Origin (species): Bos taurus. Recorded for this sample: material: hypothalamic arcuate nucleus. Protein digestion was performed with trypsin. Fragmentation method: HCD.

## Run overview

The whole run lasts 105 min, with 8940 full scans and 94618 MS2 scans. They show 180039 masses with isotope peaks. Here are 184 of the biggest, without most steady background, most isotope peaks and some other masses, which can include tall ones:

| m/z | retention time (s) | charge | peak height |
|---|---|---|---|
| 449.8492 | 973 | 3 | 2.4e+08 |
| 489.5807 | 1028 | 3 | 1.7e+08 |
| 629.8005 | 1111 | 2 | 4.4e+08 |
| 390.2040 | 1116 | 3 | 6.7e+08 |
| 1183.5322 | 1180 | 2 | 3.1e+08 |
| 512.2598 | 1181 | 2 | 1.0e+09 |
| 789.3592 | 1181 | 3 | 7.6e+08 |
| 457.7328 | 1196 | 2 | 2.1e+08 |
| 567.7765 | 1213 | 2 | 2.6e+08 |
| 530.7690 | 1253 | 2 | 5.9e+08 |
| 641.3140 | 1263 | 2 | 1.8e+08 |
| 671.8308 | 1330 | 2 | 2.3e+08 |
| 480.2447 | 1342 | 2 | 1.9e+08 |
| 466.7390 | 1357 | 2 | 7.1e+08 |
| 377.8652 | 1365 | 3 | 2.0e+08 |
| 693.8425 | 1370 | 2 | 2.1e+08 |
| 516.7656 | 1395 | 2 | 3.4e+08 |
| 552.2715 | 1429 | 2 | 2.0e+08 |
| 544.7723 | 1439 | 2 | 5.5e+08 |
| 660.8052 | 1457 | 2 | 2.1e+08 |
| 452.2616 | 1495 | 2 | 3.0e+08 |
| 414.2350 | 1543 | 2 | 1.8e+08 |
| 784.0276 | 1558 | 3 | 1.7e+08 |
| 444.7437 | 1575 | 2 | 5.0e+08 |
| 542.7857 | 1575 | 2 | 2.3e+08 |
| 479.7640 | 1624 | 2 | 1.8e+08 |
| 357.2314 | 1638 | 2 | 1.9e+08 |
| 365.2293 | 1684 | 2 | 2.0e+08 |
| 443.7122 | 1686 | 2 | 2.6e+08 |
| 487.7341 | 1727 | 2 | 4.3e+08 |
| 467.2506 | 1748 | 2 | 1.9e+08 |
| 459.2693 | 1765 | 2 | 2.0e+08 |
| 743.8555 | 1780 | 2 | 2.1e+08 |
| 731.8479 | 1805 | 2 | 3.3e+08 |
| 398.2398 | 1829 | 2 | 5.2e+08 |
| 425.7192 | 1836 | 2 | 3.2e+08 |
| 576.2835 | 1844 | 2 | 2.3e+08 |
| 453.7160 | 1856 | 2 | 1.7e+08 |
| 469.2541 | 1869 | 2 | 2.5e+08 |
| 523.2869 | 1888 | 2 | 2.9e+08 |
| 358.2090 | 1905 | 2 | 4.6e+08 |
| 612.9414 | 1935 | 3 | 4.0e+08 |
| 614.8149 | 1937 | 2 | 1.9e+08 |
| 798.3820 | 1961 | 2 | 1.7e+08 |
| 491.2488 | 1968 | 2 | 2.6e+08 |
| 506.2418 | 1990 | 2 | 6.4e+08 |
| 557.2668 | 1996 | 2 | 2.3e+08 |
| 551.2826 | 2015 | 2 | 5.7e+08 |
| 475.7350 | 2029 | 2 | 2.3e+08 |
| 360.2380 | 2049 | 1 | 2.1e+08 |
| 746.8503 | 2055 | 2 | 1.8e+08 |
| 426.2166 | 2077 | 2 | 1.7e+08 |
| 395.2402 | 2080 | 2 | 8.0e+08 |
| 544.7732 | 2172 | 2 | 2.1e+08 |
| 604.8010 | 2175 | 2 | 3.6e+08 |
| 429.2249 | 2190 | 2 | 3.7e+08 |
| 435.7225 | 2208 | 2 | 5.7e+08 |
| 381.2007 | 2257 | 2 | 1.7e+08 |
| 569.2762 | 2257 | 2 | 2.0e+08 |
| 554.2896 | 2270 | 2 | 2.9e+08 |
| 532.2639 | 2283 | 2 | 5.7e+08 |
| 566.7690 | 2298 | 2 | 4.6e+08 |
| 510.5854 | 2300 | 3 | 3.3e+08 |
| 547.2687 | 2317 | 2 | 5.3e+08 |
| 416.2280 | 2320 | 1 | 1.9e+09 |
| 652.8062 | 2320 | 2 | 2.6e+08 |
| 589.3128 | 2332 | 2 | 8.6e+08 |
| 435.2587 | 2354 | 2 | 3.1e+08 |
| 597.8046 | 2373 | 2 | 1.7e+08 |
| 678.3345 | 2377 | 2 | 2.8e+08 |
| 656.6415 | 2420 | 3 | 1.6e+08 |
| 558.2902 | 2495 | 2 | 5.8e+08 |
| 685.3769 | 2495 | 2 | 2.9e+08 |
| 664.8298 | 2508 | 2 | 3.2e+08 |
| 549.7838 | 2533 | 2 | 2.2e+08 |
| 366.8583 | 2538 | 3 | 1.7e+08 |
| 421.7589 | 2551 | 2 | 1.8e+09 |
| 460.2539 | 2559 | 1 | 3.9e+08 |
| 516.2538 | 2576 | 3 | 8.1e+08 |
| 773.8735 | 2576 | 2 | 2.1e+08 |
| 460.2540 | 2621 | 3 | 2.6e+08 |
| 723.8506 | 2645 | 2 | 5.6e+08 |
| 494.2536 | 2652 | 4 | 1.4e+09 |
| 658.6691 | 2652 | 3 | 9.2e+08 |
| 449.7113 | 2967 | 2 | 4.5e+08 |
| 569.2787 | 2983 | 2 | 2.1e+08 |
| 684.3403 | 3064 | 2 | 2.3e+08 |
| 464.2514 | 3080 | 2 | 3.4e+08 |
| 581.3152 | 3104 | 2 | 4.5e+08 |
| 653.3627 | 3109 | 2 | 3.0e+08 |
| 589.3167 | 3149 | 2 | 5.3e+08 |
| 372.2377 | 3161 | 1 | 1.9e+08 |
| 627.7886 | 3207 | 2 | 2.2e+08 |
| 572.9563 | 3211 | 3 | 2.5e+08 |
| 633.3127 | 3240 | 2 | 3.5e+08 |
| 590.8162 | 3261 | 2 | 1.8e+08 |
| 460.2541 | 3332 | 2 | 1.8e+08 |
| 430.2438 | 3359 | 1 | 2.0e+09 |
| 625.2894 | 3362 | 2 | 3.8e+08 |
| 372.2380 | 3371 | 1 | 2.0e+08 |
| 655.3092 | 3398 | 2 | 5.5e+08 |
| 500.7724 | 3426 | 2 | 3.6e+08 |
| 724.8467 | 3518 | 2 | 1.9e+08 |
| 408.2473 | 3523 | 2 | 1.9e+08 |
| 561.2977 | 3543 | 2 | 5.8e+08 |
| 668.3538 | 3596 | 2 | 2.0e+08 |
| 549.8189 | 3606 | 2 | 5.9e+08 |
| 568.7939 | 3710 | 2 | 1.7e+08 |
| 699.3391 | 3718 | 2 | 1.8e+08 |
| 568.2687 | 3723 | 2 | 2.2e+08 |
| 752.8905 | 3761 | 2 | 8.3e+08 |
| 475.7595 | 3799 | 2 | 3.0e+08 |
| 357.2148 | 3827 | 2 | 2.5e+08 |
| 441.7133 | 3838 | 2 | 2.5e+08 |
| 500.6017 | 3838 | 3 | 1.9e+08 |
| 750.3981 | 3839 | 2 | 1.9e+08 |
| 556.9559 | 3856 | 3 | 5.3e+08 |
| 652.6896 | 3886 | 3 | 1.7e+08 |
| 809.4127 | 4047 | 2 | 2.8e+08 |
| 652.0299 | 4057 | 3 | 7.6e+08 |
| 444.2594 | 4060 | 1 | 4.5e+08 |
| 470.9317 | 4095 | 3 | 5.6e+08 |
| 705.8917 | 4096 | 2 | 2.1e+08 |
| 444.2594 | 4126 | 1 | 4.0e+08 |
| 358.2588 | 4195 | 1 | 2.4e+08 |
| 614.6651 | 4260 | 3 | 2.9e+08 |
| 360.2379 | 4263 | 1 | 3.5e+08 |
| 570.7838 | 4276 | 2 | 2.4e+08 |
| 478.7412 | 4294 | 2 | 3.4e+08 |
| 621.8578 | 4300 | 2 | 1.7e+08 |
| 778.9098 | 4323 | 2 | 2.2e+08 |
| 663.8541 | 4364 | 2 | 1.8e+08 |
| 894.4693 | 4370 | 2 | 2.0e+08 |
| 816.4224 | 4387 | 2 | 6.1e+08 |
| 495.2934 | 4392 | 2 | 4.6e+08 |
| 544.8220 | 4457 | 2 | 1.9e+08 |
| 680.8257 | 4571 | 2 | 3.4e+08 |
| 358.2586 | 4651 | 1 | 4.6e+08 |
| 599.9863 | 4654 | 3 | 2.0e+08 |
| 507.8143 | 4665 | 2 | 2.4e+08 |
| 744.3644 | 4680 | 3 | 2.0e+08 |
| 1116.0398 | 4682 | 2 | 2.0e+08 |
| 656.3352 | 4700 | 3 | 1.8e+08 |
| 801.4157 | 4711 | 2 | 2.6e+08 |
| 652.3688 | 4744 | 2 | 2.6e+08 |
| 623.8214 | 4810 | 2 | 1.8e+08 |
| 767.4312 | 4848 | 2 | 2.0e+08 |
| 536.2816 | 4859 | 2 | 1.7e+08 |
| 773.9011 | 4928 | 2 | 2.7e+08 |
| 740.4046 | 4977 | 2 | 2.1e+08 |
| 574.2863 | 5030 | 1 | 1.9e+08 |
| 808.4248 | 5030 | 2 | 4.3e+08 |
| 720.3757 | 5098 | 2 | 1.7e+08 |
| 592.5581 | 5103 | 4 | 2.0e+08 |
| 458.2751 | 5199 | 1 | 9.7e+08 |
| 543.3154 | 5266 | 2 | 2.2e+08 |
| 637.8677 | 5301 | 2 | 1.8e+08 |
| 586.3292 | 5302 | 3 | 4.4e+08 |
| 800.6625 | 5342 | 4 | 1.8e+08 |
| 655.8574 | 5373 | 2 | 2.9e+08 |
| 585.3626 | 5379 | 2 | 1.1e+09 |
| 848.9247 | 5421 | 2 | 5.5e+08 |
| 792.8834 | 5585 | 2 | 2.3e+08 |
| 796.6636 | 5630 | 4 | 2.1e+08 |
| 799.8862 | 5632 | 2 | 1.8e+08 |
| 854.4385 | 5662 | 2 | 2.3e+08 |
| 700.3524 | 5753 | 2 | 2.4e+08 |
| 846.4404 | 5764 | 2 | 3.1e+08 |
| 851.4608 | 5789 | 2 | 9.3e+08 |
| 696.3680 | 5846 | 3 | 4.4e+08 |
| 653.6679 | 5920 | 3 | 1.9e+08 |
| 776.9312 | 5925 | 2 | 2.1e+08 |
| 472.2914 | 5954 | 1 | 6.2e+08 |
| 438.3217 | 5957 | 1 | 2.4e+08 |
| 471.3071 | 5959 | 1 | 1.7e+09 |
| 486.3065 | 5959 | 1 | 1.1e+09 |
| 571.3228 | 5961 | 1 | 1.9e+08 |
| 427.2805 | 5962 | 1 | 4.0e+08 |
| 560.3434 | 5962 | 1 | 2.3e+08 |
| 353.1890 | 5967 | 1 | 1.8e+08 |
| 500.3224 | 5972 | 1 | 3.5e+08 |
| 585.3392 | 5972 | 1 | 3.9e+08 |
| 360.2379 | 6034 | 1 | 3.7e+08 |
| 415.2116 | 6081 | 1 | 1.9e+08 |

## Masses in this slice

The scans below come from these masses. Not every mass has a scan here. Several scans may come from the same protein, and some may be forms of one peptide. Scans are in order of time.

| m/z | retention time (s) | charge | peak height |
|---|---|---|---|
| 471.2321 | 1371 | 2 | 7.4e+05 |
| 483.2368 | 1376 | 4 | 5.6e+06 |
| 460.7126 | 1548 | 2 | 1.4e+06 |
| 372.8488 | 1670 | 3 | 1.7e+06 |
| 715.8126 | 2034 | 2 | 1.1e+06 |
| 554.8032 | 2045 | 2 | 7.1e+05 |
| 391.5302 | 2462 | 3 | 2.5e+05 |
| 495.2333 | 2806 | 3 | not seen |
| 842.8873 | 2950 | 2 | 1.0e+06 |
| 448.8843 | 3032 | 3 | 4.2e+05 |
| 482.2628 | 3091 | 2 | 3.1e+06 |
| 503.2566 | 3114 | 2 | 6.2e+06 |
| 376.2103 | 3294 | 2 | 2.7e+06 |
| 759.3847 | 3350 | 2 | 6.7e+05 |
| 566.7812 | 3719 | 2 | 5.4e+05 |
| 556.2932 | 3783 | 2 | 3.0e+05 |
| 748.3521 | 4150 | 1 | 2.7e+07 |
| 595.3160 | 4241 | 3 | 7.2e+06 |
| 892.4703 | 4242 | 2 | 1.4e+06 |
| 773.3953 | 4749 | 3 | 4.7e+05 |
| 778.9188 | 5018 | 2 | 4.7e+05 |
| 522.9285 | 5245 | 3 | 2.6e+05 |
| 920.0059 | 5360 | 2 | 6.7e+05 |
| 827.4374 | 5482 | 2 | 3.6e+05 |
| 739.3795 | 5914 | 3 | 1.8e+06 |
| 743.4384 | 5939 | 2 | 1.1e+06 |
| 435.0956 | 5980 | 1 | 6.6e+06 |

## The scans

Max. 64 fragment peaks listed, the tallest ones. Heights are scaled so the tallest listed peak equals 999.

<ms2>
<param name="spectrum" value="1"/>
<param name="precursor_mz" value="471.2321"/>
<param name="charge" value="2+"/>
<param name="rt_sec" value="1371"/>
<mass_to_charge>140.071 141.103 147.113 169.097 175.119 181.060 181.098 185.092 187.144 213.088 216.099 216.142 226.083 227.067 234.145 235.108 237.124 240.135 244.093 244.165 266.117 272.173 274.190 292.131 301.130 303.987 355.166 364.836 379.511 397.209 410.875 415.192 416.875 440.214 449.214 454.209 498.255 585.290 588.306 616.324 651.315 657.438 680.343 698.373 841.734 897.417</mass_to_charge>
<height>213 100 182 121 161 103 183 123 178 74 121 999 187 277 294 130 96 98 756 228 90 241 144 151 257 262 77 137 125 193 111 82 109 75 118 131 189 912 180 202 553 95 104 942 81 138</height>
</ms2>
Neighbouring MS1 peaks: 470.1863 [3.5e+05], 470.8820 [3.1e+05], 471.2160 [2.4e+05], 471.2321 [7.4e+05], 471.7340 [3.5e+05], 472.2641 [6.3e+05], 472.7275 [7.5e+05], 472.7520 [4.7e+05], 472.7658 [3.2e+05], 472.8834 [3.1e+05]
Candidates:
  DQLSTYSK (99%)
Fragment assignments: 147.11 y1; 234.15 y2; 397.21 y3; 498.26 y4; 585.29 y5; 698.37 y6; 244.09 b2; 226.08 b2-H2O; 227.07 b2-NH3; 216.10 a2

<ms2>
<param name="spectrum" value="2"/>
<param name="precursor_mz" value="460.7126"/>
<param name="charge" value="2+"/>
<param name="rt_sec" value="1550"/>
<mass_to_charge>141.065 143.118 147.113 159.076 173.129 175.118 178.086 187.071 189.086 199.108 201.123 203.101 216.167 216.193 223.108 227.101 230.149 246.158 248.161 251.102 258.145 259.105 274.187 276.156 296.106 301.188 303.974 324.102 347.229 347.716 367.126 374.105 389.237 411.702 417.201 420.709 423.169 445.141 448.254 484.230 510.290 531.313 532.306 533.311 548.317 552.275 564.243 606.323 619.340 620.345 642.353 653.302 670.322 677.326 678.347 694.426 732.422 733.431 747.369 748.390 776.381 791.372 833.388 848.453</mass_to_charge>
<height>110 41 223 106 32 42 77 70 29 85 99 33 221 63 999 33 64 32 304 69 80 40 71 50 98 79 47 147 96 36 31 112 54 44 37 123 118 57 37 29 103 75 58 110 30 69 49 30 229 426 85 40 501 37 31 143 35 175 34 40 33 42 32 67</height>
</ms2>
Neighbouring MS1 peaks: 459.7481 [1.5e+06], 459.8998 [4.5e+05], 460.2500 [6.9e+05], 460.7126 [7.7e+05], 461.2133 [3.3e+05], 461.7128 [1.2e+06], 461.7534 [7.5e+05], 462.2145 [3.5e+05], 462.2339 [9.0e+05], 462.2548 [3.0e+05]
Candidates:
  SYC(+57.02)YVTK (99%)
Fragment assignments: 147.11 y1; 248.16 y2; 347.23 y3; 510.29 y4; 670.32 y5; 833.39 y6; 417.20 y6 2+; 251.10 b2; 230.15 y2-H2O; 653.30 y5-NH3; 223.11 a2; 423.17 C(+57.02)YV internal

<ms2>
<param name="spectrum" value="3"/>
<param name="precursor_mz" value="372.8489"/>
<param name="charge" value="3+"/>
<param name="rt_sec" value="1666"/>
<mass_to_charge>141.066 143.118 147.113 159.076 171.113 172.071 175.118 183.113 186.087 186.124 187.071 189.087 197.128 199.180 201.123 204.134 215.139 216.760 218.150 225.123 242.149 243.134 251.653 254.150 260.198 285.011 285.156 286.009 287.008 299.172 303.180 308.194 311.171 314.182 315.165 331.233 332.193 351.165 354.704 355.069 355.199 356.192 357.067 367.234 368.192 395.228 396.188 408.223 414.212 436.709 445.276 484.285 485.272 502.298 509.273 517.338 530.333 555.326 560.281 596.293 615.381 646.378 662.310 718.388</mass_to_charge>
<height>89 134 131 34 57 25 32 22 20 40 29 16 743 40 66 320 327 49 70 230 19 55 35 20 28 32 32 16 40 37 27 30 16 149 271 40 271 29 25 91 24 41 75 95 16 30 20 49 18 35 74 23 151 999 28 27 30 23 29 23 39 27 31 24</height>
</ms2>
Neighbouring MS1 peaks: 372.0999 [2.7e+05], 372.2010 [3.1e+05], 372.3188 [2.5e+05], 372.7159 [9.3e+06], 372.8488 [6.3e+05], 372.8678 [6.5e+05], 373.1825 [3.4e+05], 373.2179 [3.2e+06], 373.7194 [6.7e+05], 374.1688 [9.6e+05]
Candidates:
  ADDPYAHLSK (90%)
Fragment assignments: 147.11 y1; 484.29 y4; 555.33 y5; 718.39 y6; 408.22 y7 2+; 187.07 b2; 159.08 a2

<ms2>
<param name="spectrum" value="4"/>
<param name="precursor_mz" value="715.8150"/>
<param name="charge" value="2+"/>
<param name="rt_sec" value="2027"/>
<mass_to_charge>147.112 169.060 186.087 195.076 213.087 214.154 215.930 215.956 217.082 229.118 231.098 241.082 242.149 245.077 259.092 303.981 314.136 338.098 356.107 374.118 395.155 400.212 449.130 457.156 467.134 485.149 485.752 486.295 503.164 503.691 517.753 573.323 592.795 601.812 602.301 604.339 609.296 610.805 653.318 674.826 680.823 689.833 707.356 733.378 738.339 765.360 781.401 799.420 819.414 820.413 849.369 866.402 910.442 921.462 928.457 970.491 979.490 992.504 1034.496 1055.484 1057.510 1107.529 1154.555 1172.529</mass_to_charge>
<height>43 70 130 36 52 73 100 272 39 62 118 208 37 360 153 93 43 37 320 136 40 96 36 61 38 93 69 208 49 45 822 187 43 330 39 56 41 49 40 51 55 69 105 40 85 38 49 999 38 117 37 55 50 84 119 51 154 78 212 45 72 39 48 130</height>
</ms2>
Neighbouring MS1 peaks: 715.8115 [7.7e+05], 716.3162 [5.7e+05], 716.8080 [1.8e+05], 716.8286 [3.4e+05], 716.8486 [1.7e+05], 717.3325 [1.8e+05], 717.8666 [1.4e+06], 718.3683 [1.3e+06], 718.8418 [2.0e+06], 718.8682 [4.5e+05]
Candidates:
  EEDEEPESPLEK (99%)
Fragment assignments: 147.11 y1; 486.30 y4; 573.32 y5; 799.42 y7; 400.21 y7 2+; 928.46 y8; 1057.51 y9; 1172.53 y10; 259.09 b2; 374.12 b3; 503.16 b4; 781.40 y7-H2O; 910.44 y8-H2O; 241.08 b2-H2O; 356.11 b3-H2O; 485.15 b4-H2O; 231.10 a2; 217.08 ES internal; 245.08 ED internal; 314.14 PES internal; 653.32 PESPLE internal

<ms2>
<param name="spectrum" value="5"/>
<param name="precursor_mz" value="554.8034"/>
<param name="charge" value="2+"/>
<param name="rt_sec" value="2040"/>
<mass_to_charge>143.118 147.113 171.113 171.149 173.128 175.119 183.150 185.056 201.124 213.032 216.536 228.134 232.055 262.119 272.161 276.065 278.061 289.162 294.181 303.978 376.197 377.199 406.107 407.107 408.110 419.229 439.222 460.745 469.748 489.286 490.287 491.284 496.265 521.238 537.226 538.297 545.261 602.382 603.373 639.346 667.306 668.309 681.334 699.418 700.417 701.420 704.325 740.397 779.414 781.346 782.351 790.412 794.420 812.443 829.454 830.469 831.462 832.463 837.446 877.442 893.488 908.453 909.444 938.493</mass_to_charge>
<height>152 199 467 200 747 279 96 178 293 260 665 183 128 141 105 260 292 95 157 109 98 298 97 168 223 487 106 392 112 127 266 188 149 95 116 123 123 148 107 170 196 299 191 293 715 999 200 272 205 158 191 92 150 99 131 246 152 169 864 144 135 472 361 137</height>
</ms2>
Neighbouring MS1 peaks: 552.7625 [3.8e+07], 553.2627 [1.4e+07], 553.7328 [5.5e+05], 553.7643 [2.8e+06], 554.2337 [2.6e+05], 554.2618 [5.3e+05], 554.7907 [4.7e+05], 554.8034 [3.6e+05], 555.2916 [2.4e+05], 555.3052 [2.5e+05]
Candidates:
  VATPTTTVYR (99%)
Fragment assignments: 175.12 y1; 538.30 y4; 639.35 y5; 740.40 y6; 837.45 y7; 419.23 y7 2+; 938.49 y8; 469.75 y8 2+; 171.11 b2; 272.16 b3; 460.75 y8-H2O 2+; 496.27 y9-H2O 2+; 143.12 a2
Another precursor seems to contribute: NTVIATGGYGR (2+, m/z 554.79): 681.33 y7; 794.42 y8; 877.44 b9; 893.49 y9

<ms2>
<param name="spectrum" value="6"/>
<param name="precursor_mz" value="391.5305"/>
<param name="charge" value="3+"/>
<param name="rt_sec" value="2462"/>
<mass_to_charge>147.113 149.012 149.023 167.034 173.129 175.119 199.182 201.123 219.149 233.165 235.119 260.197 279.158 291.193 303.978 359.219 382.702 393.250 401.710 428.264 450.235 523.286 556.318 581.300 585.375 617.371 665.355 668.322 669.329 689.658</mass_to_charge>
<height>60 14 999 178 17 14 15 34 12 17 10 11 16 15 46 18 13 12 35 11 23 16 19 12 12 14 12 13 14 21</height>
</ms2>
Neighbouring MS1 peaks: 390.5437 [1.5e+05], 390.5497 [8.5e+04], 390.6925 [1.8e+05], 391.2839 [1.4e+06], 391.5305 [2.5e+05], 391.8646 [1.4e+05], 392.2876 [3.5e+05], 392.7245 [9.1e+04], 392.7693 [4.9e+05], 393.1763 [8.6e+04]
Candidates:
  LC(+57.02)PHEEFLK (90%)
Fragment assignments: 147.11 y1; 260.20 y2; 665.36 y5; 401.71 y6 2+; 450.24 y7 2+

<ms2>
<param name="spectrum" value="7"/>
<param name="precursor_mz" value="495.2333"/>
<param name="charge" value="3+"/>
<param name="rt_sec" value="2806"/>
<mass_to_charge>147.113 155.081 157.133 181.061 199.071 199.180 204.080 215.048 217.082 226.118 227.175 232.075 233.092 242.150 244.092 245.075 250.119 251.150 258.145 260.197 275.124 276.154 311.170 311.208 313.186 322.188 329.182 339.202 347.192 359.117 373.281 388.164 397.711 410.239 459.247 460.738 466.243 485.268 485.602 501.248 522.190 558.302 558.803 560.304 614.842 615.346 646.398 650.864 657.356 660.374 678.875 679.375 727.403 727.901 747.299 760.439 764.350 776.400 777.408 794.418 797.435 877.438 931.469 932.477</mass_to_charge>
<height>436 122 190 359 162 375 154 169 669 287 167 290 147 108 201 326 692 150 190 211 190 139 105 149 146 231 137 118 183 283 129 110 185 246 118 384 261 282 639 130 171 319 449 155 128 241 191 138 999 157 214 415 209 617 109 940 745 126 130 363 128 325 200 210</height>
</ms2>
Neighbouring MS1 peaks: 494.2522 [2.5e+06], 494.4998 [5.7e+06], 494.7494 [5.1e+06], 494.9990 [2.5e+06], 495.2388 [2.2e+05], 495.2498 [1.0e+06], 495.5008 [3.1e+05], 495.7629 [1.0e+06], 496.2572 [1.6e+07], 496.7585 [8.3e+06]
Candidates: no confident match
Some peaks fit a peptide that may have been co-isolated: DQNYPGAIAIHHPNVAEK (4+, m/z 494.25): 147.11 y1; 244.09 b2; 276.15 y2; 347.19 y3; 560.30 y5; 657.36 y6; 794.42 y7; 931.47 y8

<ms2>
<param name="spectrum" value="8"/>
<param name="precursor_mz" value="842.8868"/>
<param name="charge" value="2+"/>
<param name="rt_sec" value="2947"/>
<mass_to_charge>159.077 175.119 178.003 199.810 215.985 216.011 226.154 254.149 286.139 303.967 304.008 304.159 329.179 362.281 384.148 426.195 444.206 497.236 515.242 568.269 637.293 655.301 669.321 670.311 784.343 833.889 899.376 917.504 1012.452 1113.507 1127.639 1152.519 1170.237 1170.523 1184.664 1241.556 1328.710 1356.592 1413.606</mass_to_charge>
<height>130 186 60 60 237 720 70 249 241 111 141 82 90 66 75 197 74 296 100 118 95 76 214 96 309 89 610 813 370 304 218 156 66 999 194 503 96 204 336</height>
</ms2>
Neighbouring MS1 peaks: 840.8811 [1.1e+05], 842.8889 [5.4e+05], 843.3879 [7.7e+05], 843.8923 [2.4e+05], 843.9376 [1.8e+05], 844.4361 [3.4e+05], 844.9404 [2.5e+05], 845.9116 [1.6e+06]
Candidates:
  GTLGDAGTLDDTTYER (99%)
Fragment assignments: 175.12 y1; 304.16 y2; 568.27 y4; 669.32 y5; 784.34 y6; 899.38 y7; 1012.45 y8; 1113.51 y9; 1170.52 y10; 1241.56 y11; 1356.59 y12; 1413.61 y13; 159.08 b2; 329.18 b4; 444.21 b5; 515.24 b6; 1152.52 y10-H2O; 254.15 b3-H2O; 426.20 b5-H2O; 497.24 b6-H2O; 655.30 b8-H2O; 833.89 parent-H2O 2+; 286.14 LGD internal

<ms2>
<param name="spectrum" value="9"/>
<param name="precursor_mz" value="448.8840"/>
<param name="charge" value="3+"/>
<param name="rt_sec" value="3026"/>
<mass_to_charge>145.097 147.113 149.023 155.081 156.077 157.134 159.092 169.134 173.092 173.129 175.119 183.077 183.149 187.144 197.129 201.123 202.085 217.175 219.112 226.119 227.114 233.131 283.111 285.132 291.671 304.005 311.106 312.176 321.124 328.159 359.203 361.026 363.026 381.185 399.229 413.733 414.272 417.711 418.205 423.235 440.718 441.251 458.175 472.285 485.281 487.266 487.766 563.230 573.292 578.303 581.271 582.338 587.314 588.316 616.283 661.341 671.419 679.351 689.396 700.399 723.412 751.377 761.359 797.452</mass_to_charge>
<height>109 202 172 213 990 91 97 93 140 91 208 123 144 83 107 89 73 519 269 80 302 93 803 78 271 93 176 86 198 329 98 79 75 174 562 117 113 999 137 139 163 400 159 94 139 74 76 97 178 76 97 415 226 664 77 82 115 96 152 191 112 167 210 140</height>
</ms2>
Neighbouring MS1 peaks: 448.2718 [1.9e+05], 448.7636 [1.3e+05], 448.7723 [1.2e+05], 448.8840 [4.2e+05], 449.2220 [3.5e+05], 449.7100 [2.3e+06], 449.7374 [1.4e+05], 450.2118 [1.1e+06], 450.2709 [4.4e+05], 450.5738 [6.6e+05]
Candidates:
  M(+15.99)LGFPGAEDVHR (90%)
Fragment assignments: 175.12 y1; 312.18 y2; 328.16 y5 2+; 440.72 y8 2+; 197.13 b2-CH4SO; 233.13 a2

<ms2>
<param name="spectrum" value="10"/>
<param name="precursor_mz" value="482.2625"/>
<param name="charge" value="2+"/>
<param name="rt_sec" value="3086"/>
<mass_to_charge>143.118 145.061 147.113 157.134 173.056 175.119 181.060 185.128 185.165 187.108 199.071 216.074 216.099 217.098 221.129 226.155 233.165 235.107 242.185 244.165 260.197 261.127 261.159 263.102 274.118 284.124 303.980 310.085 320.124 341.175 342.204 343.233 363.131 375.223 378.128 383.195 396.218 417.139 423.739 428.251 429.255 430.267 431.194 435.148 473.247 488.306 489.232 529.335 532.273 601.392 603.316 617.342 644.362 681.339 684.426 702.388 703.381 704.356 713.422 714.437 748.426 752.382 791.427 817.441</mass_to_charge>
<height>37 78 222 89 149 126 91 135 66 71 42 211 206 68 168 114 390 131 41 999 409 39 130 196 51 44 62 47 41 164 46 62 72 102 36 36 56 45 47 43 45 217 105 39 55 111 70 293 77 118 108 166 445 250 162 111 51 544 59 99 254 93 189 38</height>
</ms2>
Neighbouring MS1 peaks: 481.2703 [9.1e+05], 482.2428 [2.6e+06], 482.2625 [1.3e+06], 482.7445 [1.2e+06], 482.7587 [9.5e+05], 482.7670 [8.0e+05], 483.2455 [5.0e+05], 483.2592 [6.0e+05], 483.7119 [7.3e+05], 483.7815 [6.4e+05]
Candidates:
  SQM(+15.99)ILDLK (99%)
Fragment assignments: 147.11 y1; 260.20 y2; 375.22 y3; 488.31 y4; 601.39 y5; 748.43 y6; 216.10 b2; 363.13 b3; 242.19 y2-H2O; 684.43 y6-CH4SO; 199.07 b2-NH3

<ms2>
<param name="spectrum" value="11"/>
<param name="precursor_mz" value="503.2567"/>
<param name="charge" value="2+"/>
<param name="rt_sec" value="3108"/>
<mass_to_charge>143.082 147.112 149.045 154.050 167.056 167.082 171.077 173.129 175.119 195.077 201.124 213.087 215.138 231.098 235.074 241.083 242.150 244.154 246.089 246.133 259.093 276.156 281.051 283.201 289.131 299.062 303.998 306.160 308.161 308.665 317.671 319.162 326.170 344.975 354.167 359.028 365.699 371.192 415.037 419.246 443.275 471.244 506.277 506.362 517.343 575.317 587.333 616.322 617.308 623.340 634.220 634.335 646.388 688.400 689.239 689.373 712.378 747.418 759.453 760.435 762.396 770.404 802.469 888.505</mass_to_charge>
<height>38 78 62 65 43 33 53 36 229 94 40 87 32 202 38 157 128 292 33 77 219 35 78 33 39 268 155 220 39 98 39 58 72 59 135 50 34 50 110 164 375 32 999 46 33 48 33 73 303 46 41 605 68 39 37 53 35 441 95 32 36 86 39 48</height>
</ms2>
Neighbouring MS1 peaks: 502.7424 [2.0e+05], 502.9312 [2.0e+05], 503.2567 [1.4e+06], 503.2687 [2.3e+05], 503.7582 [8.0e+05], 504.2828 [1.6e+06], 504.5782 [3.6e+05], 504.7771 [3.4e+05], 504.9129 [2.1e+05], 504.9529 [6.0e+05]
Candidates:
  EELQSLMR (99%)
Fragment assignments: 175.12 y1; 306.16 y2; 419.25 y3; 506.28 y4; 634.34 y5; 317.67 y5 2+; 747.42 y6; 259.09 b2; 289.13 y2-NH3; 616.32 y5-H2O; 617.31 y5-NH3; 308.67 y5-H2O 2+; 365.70 y6-NH3 2+; 241.08 b2-H2O; 354.17 b3-H2O; 231.10 a2; 173.13 SL-CO internal; 201.12 SL internal; 242.15 LQ internal; 371.19 ELQ internal

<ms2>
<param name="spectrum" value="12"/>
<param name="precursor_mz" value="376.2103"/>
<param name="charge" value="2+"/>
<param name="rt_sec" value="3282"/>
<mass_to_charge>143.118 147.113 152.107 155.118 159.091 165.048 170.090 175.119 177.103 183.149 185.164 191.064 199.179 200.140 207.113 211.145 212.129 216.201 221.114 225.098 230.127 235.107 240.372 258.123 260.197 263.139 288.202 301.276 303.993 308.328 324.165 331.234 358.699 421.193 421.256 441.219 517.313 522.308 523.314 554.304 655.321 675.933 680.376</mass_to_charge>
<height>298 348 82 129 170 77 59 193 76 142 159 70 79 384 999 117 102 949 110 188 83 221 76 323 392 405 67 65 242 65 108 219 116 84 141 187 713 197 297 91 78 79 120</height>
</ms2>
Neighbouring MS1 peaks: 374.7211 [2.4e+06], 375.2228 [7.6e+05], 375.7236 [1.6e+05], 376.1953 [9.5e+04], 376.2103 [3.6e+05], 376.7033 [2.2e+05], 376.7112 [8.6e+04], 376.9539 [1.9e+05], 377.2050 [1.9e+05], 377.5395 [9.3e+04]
Candidates: unidentified

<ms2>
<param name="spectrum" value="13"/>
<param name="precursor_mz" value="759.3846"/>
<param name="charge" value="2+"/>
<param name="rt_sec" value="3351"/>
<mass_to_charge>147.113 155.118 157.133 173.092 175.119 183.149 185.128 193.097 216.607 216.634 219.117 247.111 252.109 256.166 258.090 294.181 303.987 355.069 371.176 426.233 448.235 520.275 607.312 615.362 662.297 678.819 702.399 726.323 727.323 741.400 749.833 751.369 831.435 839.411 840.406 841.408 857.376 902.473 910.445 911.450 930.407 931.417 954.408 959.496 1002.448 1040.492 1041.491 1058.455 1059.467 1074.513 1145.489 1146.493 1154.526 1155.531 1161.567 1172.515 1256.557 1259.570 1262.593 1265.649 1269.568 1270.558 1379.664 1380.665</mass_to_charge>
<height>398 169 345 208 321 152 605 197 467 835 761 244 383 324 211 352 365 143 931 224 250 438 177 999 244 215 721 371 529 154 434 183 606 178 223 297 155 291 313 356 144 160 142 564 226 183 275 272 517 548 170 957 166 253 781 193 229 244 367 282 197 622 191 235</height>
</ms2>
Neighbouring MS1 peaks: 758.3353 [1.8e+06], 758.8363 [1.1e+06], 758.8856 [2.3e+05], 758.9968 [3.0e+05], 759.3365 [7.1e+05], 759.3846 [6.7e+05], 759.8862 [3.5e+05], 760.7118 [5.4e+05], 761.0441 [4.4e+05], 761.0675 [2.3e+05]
Candidates:
  ALATSN(+0.98)GAESPPVFR (99%)
Fragment assignments: 175.12 y1; 615.36 y5; 702.40 y6; 831.44 y7; 902.47 y8; 959.50 y9; 1074.51 y10; 1161.57 y11; 1262.59 y12; 185.13 b2; 256.17 b3; 426.23 b5-H2O; 157.13 a2; 294.18 PPV internal

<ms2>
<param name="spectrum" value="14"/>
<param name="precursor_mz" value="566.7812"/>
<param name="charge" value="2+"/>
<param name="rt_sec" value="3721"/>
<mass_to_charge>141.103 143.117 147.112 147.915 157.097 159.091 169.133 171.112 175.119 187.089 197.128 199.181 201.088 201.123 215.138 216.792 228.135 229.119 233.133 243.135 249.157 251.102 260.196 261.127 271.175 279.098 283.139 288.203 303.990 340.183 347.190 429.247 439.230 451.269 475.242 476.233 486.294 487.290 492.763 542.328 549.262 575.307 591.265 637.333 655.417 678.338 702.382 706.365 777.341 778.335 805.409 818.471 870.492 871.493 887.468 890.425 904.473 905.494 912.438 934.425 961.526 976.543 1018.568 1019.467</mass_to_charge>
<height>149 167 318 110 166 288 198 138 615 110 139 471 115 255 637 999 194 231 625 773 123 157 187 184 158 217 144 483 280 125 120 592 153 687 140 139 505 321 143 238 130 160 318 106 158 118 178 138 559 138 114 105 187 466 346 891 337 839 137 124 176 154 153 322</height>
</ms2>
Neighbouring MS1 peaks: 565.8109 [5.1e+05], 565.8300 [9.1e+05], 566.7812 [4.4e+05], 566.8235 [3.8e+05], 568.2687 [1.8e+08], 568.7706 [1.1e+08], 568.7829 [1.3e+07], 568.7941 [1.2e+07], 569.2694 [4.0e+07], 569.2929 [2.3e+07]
Candidates:
  IELWDEAEK (99%)
Fragment assignments: 147.11 y1; 347.19 y3; 476.23 y4; 591.27 y5; 777.34 y6; 890.43 y7; 1019.47 y8; 243.14 b2; 215.14 a2; 159.09 W immonium

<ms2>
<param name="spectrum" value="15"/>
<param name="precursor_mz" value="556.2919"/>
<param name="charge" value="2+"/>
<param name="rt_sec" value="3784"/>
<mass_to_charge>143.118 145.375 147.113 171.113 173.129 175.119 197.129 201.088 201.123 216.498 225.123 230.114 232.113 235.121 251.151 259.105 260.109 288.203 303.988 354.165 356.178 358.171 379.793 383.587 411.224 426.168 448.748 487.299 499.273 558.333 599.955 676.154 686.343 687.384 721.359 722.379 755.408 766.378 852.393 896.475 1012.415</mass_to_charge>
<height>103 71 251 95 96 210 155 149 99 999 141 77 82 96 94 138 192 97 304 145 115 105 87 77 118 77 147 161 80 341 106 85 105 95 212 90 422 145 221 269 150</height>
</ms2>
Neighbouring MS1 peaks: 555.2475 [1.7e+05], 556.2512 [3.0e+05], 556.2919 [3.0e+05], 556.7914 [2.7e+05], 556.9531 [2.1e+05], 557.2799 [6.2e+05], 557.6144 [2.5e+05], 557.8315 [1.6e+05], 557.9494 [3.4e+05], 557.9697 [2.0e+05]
Candidates:
  (-17.03)-QLEAEAQALR (99%)
Fragment assignments: 175.12 y1; 288.20 y2; 487.30 y4; 558.33 y5; 687.38 y6; 225.12 b2; 354.17 b3; 197.13 a2

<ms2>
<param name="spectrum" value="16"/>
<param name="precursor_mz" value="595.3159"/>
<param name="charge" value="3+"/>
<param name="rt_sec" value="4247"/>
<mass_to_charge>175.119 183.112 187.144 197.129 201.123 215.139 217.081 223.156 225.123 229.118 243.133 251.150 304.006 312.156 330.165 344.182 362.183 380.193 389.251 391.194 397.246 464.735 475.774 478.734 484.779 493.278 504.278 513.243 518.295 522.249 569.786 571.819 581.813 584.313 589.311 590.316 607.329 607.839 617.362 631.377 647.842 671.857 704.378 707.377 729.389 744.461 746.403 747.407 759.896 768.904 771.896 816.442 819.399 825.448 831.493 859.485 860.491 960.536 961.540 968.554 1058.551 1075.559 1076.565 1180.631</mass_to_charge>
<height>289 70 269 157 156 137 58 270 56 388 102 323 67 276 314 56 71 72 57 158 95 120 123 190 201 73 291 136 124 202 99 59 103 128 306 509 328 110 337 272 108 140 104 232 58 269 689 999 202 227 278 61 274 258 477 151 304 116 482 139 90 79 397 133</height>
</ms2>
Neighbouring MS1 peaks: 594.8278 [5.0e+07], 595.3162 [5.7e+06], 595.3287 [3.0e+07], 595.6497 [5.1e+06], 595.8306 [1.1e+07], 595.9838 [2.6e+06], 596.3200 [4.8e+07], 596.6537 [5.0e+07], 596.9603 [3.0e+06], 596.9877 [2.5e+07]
Candidates:
  QLEAEAQALRQELER (90%)
Fragment assignments: 175.12 y1; 571.82 y9 2+; 671.86 y11 2+; 707.38 y12 2+; 771.90 y13 2+; 225.12 b2-NH3; 589.31 parent-H2O 3+
Another precursor seems to contribute: IDTIEIITDR (2+, m/z 594.83): 229.12 b2; 330.17 b3; 391.19 y3; 504.28 y4; 617.36 y5; 746.40 y6; 859.49 y7; 960.54 y8; 1075.56 y9

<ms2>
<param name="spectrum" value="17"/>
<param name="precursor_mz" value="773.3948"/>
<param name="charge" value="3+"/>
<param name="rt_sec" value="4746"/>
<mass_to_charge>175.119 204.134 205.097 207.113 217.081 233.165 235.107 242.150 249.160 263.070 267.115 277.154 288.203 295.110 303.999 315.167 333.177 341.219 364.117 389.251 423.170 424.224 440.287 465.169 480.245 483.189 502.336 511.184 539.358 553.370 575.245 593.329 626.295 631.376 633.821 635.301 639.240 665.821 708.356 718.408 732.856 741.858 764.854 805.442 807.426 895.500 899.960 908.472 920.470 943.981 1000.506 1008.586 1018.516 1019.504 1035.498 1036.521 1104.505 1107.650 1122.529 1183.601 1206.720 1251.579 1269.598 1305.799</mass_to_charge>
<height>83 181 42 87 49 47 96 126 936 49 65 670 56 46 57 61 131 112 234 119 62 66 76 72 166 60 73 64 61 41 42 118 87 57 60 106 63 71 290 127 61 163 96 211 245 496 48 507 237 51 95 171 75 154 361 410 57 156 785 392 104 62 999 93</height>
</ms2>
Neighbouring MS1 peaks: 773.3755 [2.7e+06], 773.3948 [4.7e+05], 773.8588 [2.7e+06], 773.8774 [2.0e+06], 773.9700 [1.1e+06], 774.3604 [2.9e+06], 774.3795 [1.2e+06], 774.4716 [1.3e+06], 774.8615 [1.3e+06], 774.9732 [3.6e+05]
Candidates:
  GFLNSSELSELPAGPEREGSLK as its M+1 isotope (40%)
  LIGDAAKNQVAMNPTNTVFDAK (5%)
Fragment assignments for the first candidate: 899.96 y17 2+; 1000.51 y19 2+; 205.10 b2

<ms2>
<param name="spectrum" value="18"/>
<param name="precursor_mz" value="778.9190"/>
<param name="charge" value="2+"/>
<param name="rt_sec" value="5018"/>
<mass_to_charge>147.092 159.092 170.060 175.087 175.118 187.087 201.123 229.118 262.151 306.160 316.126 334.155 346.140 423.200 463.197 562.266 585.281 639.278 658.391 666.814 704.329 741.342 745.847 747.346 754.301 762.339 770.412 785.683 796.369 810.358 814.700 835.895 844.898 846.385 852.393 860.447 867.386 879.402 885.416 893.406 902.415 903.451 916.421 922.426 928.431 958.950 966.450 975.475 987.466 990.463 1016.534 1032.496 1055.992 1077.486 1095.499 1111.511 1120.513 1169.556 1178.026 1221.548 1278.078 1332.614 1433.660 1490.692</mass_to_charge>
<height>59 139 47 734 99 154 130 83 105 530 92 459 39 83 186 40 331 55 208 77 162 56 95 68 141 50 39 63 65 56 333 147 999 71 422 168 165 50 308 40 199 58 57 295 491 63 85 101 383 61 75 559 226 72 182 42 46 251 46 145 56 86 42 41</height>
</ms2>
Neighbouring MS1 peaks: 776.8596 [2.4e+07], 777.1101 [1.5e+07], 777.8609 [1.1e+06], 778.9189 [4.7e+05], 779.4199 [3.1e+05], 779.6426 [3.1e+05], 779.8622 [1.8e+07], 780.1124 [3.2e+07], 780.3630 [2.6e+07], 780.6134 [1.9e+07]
Candidates:
  QELAVLNGVTEDLR (60%)
  AFSDRSALIRHQR (5%)
Fragment assignments for the first candidate: 175.12 y1; 903.45 y8; 1016.53 y9; 770.41 parent-NH3 2+
Another precursor seems to contribute: FWEVISDEHGIDPTGTYHGDSDLQLER (4+, m/z 779.86): 334.16 b2; 463.20 b3; 562.27 b4; 658.39 y5; 860.45 y7; 975.48 y8; 1032.50 y9; 1169.56 y10; 1332.61 y11; 1433.66 y12; 1490.69 y13

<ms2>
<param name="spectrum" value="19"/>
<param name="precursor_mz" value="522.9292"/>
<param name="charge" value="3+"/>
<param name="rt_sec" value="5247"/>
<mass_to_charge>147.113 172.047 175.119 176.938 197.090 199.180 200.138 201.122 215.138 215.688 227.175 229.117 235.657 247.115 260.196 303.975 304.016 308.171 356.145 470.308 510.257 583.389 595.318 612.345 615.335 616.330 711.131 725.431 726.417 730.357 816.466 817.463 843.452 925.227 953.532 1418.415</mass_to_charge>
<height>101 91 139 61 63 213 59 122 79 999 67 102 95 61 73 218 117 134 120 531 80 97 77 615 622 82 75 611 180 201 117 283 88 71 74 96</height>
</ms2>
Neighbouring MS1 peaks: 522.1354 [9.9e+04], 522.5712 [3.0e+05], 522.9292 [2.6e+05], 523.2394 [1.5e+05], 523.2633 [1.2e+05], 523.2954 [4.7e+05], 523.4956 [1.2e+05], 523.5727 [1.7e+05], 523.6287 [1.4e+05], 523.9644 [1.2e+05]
Candidates: unidentified

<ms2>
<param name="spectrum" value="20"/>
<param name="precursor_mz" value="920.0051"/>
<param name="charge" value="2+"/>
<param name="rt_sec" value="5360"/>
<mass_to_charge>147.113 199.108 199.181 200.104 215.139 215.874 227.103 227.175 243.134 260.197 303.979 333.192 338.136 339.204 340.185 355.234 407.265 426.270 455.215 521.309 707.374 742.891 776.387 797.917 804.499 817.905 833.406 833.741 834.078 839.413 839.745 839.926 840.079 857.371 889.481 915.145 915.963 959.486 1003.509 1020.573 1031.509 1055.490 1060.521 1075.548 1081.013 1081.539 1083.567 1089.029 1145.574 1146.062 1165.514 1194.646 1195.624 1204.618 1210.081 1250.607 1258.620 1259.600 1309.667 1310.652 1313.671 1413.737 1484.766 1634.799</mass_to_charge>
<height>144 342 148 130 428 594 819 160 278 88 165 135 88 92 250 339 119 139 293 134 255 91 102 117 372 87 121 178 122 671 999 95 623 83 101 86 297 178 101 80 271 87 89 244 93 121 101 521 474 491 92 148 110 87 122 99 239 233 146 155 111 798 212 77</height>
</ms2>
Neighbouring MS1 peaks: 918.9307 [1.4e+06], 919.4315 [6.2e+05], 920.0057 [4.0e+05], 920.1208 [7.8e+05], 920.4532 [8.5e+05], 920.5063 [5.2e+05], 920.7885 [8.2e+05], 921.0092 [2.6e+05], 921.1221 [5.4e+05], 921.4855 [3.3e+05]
Candidates:
  LLQAPLQGELSEQVWK (99%)
Fragment assignments: 147.11 y1; 333.19 y2; 776.39 y6; 889.48 y7; 1075.55 y9; 1413.74 y12; 707.37 y12 2+; 1484.77 y13; 742.89 y13 2+; 227.18 b2; 355.23 b3; 426.27 b4; 797.92 y14-H2O 2+; 199.18 a2; 339.20 PLQ internal

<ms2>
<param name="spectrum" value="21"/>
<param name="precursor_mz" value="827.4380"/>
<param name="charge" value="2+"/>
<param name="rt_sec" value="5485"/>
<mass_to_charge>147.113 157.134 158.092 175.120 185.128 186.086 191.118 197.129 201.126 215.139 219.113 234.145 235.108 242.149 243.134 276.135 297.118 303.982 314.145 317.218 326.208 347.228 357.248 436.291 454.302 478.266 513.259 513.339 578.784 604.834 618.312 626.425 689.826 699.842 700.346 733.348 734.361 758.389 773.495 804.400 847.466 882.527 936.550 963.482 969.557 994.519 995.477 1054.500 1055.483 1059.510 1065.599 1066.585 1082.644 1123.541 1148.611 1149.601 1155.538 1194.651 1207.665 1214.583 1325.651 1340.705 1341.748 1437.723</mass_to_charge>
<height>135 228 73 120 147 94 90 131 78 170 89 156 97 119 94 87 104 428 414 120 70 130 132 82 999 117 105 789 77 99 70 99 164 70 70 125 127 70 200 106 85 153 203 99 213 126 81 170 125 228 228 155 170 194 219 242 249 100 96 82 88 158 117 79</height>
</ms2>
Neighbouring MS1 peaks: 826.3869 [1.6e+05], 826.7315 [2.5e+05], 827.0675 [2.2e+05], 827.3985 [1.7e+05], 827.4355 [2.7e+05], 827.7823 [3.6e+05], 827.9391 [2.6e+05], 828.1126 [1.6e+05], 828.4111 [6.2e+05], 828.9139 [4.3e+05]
Candidates:
  NAQFQEYFIPVAVK (99%)
Fragment assignments: 147.11 y1; 317.22 y3; 513.34 y5; 626.43 y6; 773.50 y7; 936.55 y8; 1065.60 y9; 1340.71 y11; 186.09 b2; 314.15 b3; 297.12 b3-NH3; 1123.54 b9-H2O; 158.09 a2
Another precursor seems to contribute: FAGGSLEM(+15.99)LQQMISK (2+, m/z 828.41): 219.11 b2; 234.15 y2; 276.14 b3; 347.23 y3; 478.27 y4; 847.47 y7

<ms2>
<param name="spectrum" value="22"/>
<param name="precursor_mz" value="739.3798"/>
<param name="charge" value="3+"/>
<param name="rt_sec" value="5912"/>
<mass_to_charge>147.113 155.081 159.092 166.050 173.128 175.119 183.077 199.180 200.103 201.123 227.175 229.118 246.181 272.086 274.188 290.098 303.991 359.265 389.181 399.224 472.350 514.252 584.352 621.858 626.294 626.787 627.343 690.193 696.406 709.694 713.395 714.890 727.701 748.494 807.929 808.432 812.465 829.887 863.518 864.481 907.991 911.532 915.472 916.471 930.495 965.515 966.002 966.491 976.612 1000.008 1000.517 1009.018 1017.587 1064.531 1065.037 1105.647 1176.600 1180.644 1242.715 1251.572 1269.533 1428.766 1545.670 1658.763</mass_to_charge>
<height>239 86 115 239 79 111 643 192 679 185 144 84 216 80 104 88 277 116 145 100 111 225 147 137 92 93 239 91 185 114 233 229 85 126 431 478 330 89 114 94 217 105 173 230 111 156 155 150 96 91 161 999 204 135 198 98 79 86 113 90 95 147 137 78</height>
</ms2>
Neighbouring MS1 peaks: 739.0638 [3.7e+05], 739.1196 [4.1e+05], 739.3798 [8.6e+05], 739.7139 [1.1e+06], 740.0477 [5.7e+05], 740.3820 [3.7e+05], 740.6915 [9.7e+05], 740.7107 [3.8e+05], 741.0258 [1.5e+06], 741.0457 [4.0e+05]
Candidates:
  AQSDSIWGEHEIDYILLVK (99%)
Fragment assignments: 147.11 y1; 246.18 y2; 359.27 y3; 472.35 y4; 748.49 y6; 863.52 y7; 976.61 y8; 1105.65 y9; 1242.72 y10; 621.86 y10 2+; 1428.77 y12; 714.89 y12 2+; 807.93 y13 2+; 864.48 y14 2+; 907.99 y15 2+; 965.52 y16 2+; 1009.02 y17 2+; 200.10 b2; 1000.01 y17-H2O 2+; 1000.52 y17-NH3 2+; 1064.53 y18-NH3 2+; 183.08 b2-NH3; 173.13 SI-CO internal; 199.18 IL-CO internal; 201.12 SI internal; 227.18 IL internal; 229.12 ID internal; 272.09 SDS-H2O internal; 290.10 SDS internal; 159.09 W immonium; 808.43 y13 2+ isotope; 1065.04 y18-NH3 2+ isotope

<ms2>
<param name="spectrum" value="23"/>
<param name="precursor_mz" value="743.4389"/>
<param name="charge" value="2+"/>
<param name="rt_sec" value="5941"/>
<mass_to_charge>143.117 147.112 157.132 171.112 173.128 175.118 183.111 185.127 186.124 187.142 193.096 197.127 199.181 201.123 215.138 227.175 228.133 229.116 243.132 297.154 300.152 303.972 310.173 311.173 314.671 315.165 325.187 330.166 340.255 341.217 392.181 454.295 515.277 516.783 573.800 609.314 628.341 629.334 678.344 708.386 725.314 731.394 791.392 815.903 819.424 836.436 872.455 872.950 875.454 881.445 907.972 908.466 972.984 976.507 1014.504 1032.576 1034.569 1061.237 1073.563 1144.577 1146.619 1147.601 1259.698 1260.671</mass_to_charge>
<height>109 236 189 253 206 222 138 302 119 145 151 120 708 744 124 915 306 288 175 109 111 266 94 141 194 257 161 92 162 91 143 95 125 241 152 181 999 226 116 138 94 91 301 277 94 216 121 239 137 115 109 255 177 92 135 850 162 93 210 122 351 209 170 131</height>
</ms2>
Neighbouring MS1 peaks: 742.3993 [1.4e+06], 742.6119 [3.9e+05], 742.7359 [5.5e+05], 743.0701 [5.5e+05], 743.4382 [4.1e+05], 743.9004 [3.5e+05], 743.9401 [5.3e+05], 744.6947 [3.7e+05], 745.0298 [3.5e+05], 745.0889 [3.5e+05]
Candidates:
  ILLNPVQVFDVTK (99%)
Fragment assignments: 147.11 y1; 609.31 y5; 708.39 y6; 836.44 y7; 1032.58 y9; 516.78 y9 2+; 1146.62 y10; 573.80 y10 2+; 1259.70 y11; 227.18 b2; 340.26 b3; 454.30 b4; 819.42 y7-NH3; 199.18 a2; 341.22 LLN internal

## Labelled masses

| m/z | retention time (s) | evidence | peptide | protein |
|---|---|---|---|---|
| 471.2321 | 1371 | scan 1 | DQLSTYSK | TSFM |
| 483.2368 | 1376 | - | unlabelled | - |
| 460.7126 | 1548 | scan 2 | SYC(+57.02)YVTK | IDI1 |
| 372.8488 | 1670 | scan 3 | ADDPYAHLSK | ABCF1 |
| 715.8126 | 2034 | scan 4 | EEDEEPESPLEK | NUCKS1 |
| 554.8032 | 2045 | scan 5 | VATPTTTVYR | TARS3 |
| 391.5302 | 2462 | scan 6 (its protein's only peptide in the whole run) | LC(+57.02)PHEEFLK | CASP4 (rests on one peptide) |
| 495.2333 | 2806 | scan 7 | unlabelled | - |
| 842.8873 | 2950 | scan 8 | GTLGDAGTLDDTTYER | FXN |
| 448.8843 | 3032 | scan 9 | M(+15.99)LGFPGAEDVHR | SCARA5 |
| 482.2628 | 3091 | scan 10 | SQM(+15.99)ILDLK | TXNDC15 |
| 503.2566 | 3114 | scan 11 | EELQSLMR | PBXIP1 |
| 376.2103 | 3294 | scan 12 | unlabelled | - |
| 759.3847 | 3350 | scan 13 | ALATSN(+0.98)GAESPPVFR | KANK2 |
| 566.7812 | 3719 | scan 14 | IELWDEAEK | TARS3 |
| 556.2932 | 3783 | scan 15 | (-17.03)-QLEAEAQALR | PBXIP1 |
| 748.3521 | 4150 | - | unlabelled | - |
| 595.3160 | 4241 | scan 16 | QLEAEAQALRQELER | PBXIP1 |
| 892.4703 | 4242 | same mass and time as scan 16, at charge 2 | QLEAEAQALRQELER | PBXIP1 |
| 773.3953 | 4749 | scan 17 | GFLNSSELSELPAGPEREGSLK as its M+1 isotope (only a guess) | TSFM, if the peptide is right |
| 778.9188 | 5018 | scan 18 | QELAVLNGVTEDLR (uncertain) | SCARA5, if the peptide is right |
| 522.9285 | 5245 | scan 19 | unlabelled | - |
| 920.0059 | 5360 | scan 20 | LLQAPLQGELSEQVWK | SCARA5 |
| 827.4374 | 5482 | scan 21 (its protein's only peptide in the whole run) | NAQFQEYFIPVAVK | DSC3 (rests on one peptide) |
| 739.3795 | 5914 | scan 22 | AQSDSIWGEHEIDYILLVK | IDI1 |
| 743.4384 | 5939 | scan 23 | ILLNPVQVFDVTK | DGKE |
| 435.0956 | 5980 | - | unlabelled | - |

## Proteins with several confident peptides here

- Scans 2 and 22: 2 peptides of Isopentenyl-diphosphate Delta-isomerase 1 (IDI1, Q1LZ95). These scans cover residues 138-156 and 170-176 of its 227 residues.
- Scans 5 and 14: 2 peptides of Threonine--tRNA ligase 2, cytoplasmic (TARS3, A6QNM8). These scans cover residues 321-330 and 586-594 of its 724 residues.
- Scans 9 and 20: 2 peptides of Scavenger receptor class A member 5 (SCARA5, A5PJQ2). These scans cover residues 113-128 and 433-444 of its 495 residues. Scan 18 may belong here too.
- Scans 11, 15 and 16: 3 peptides of Pre-B-cell leukemia transcription factor-interacting protein 1 (PBXIP1, A6QLY7). These scans cover residues 297-304 and 389-403 of its 727 residues.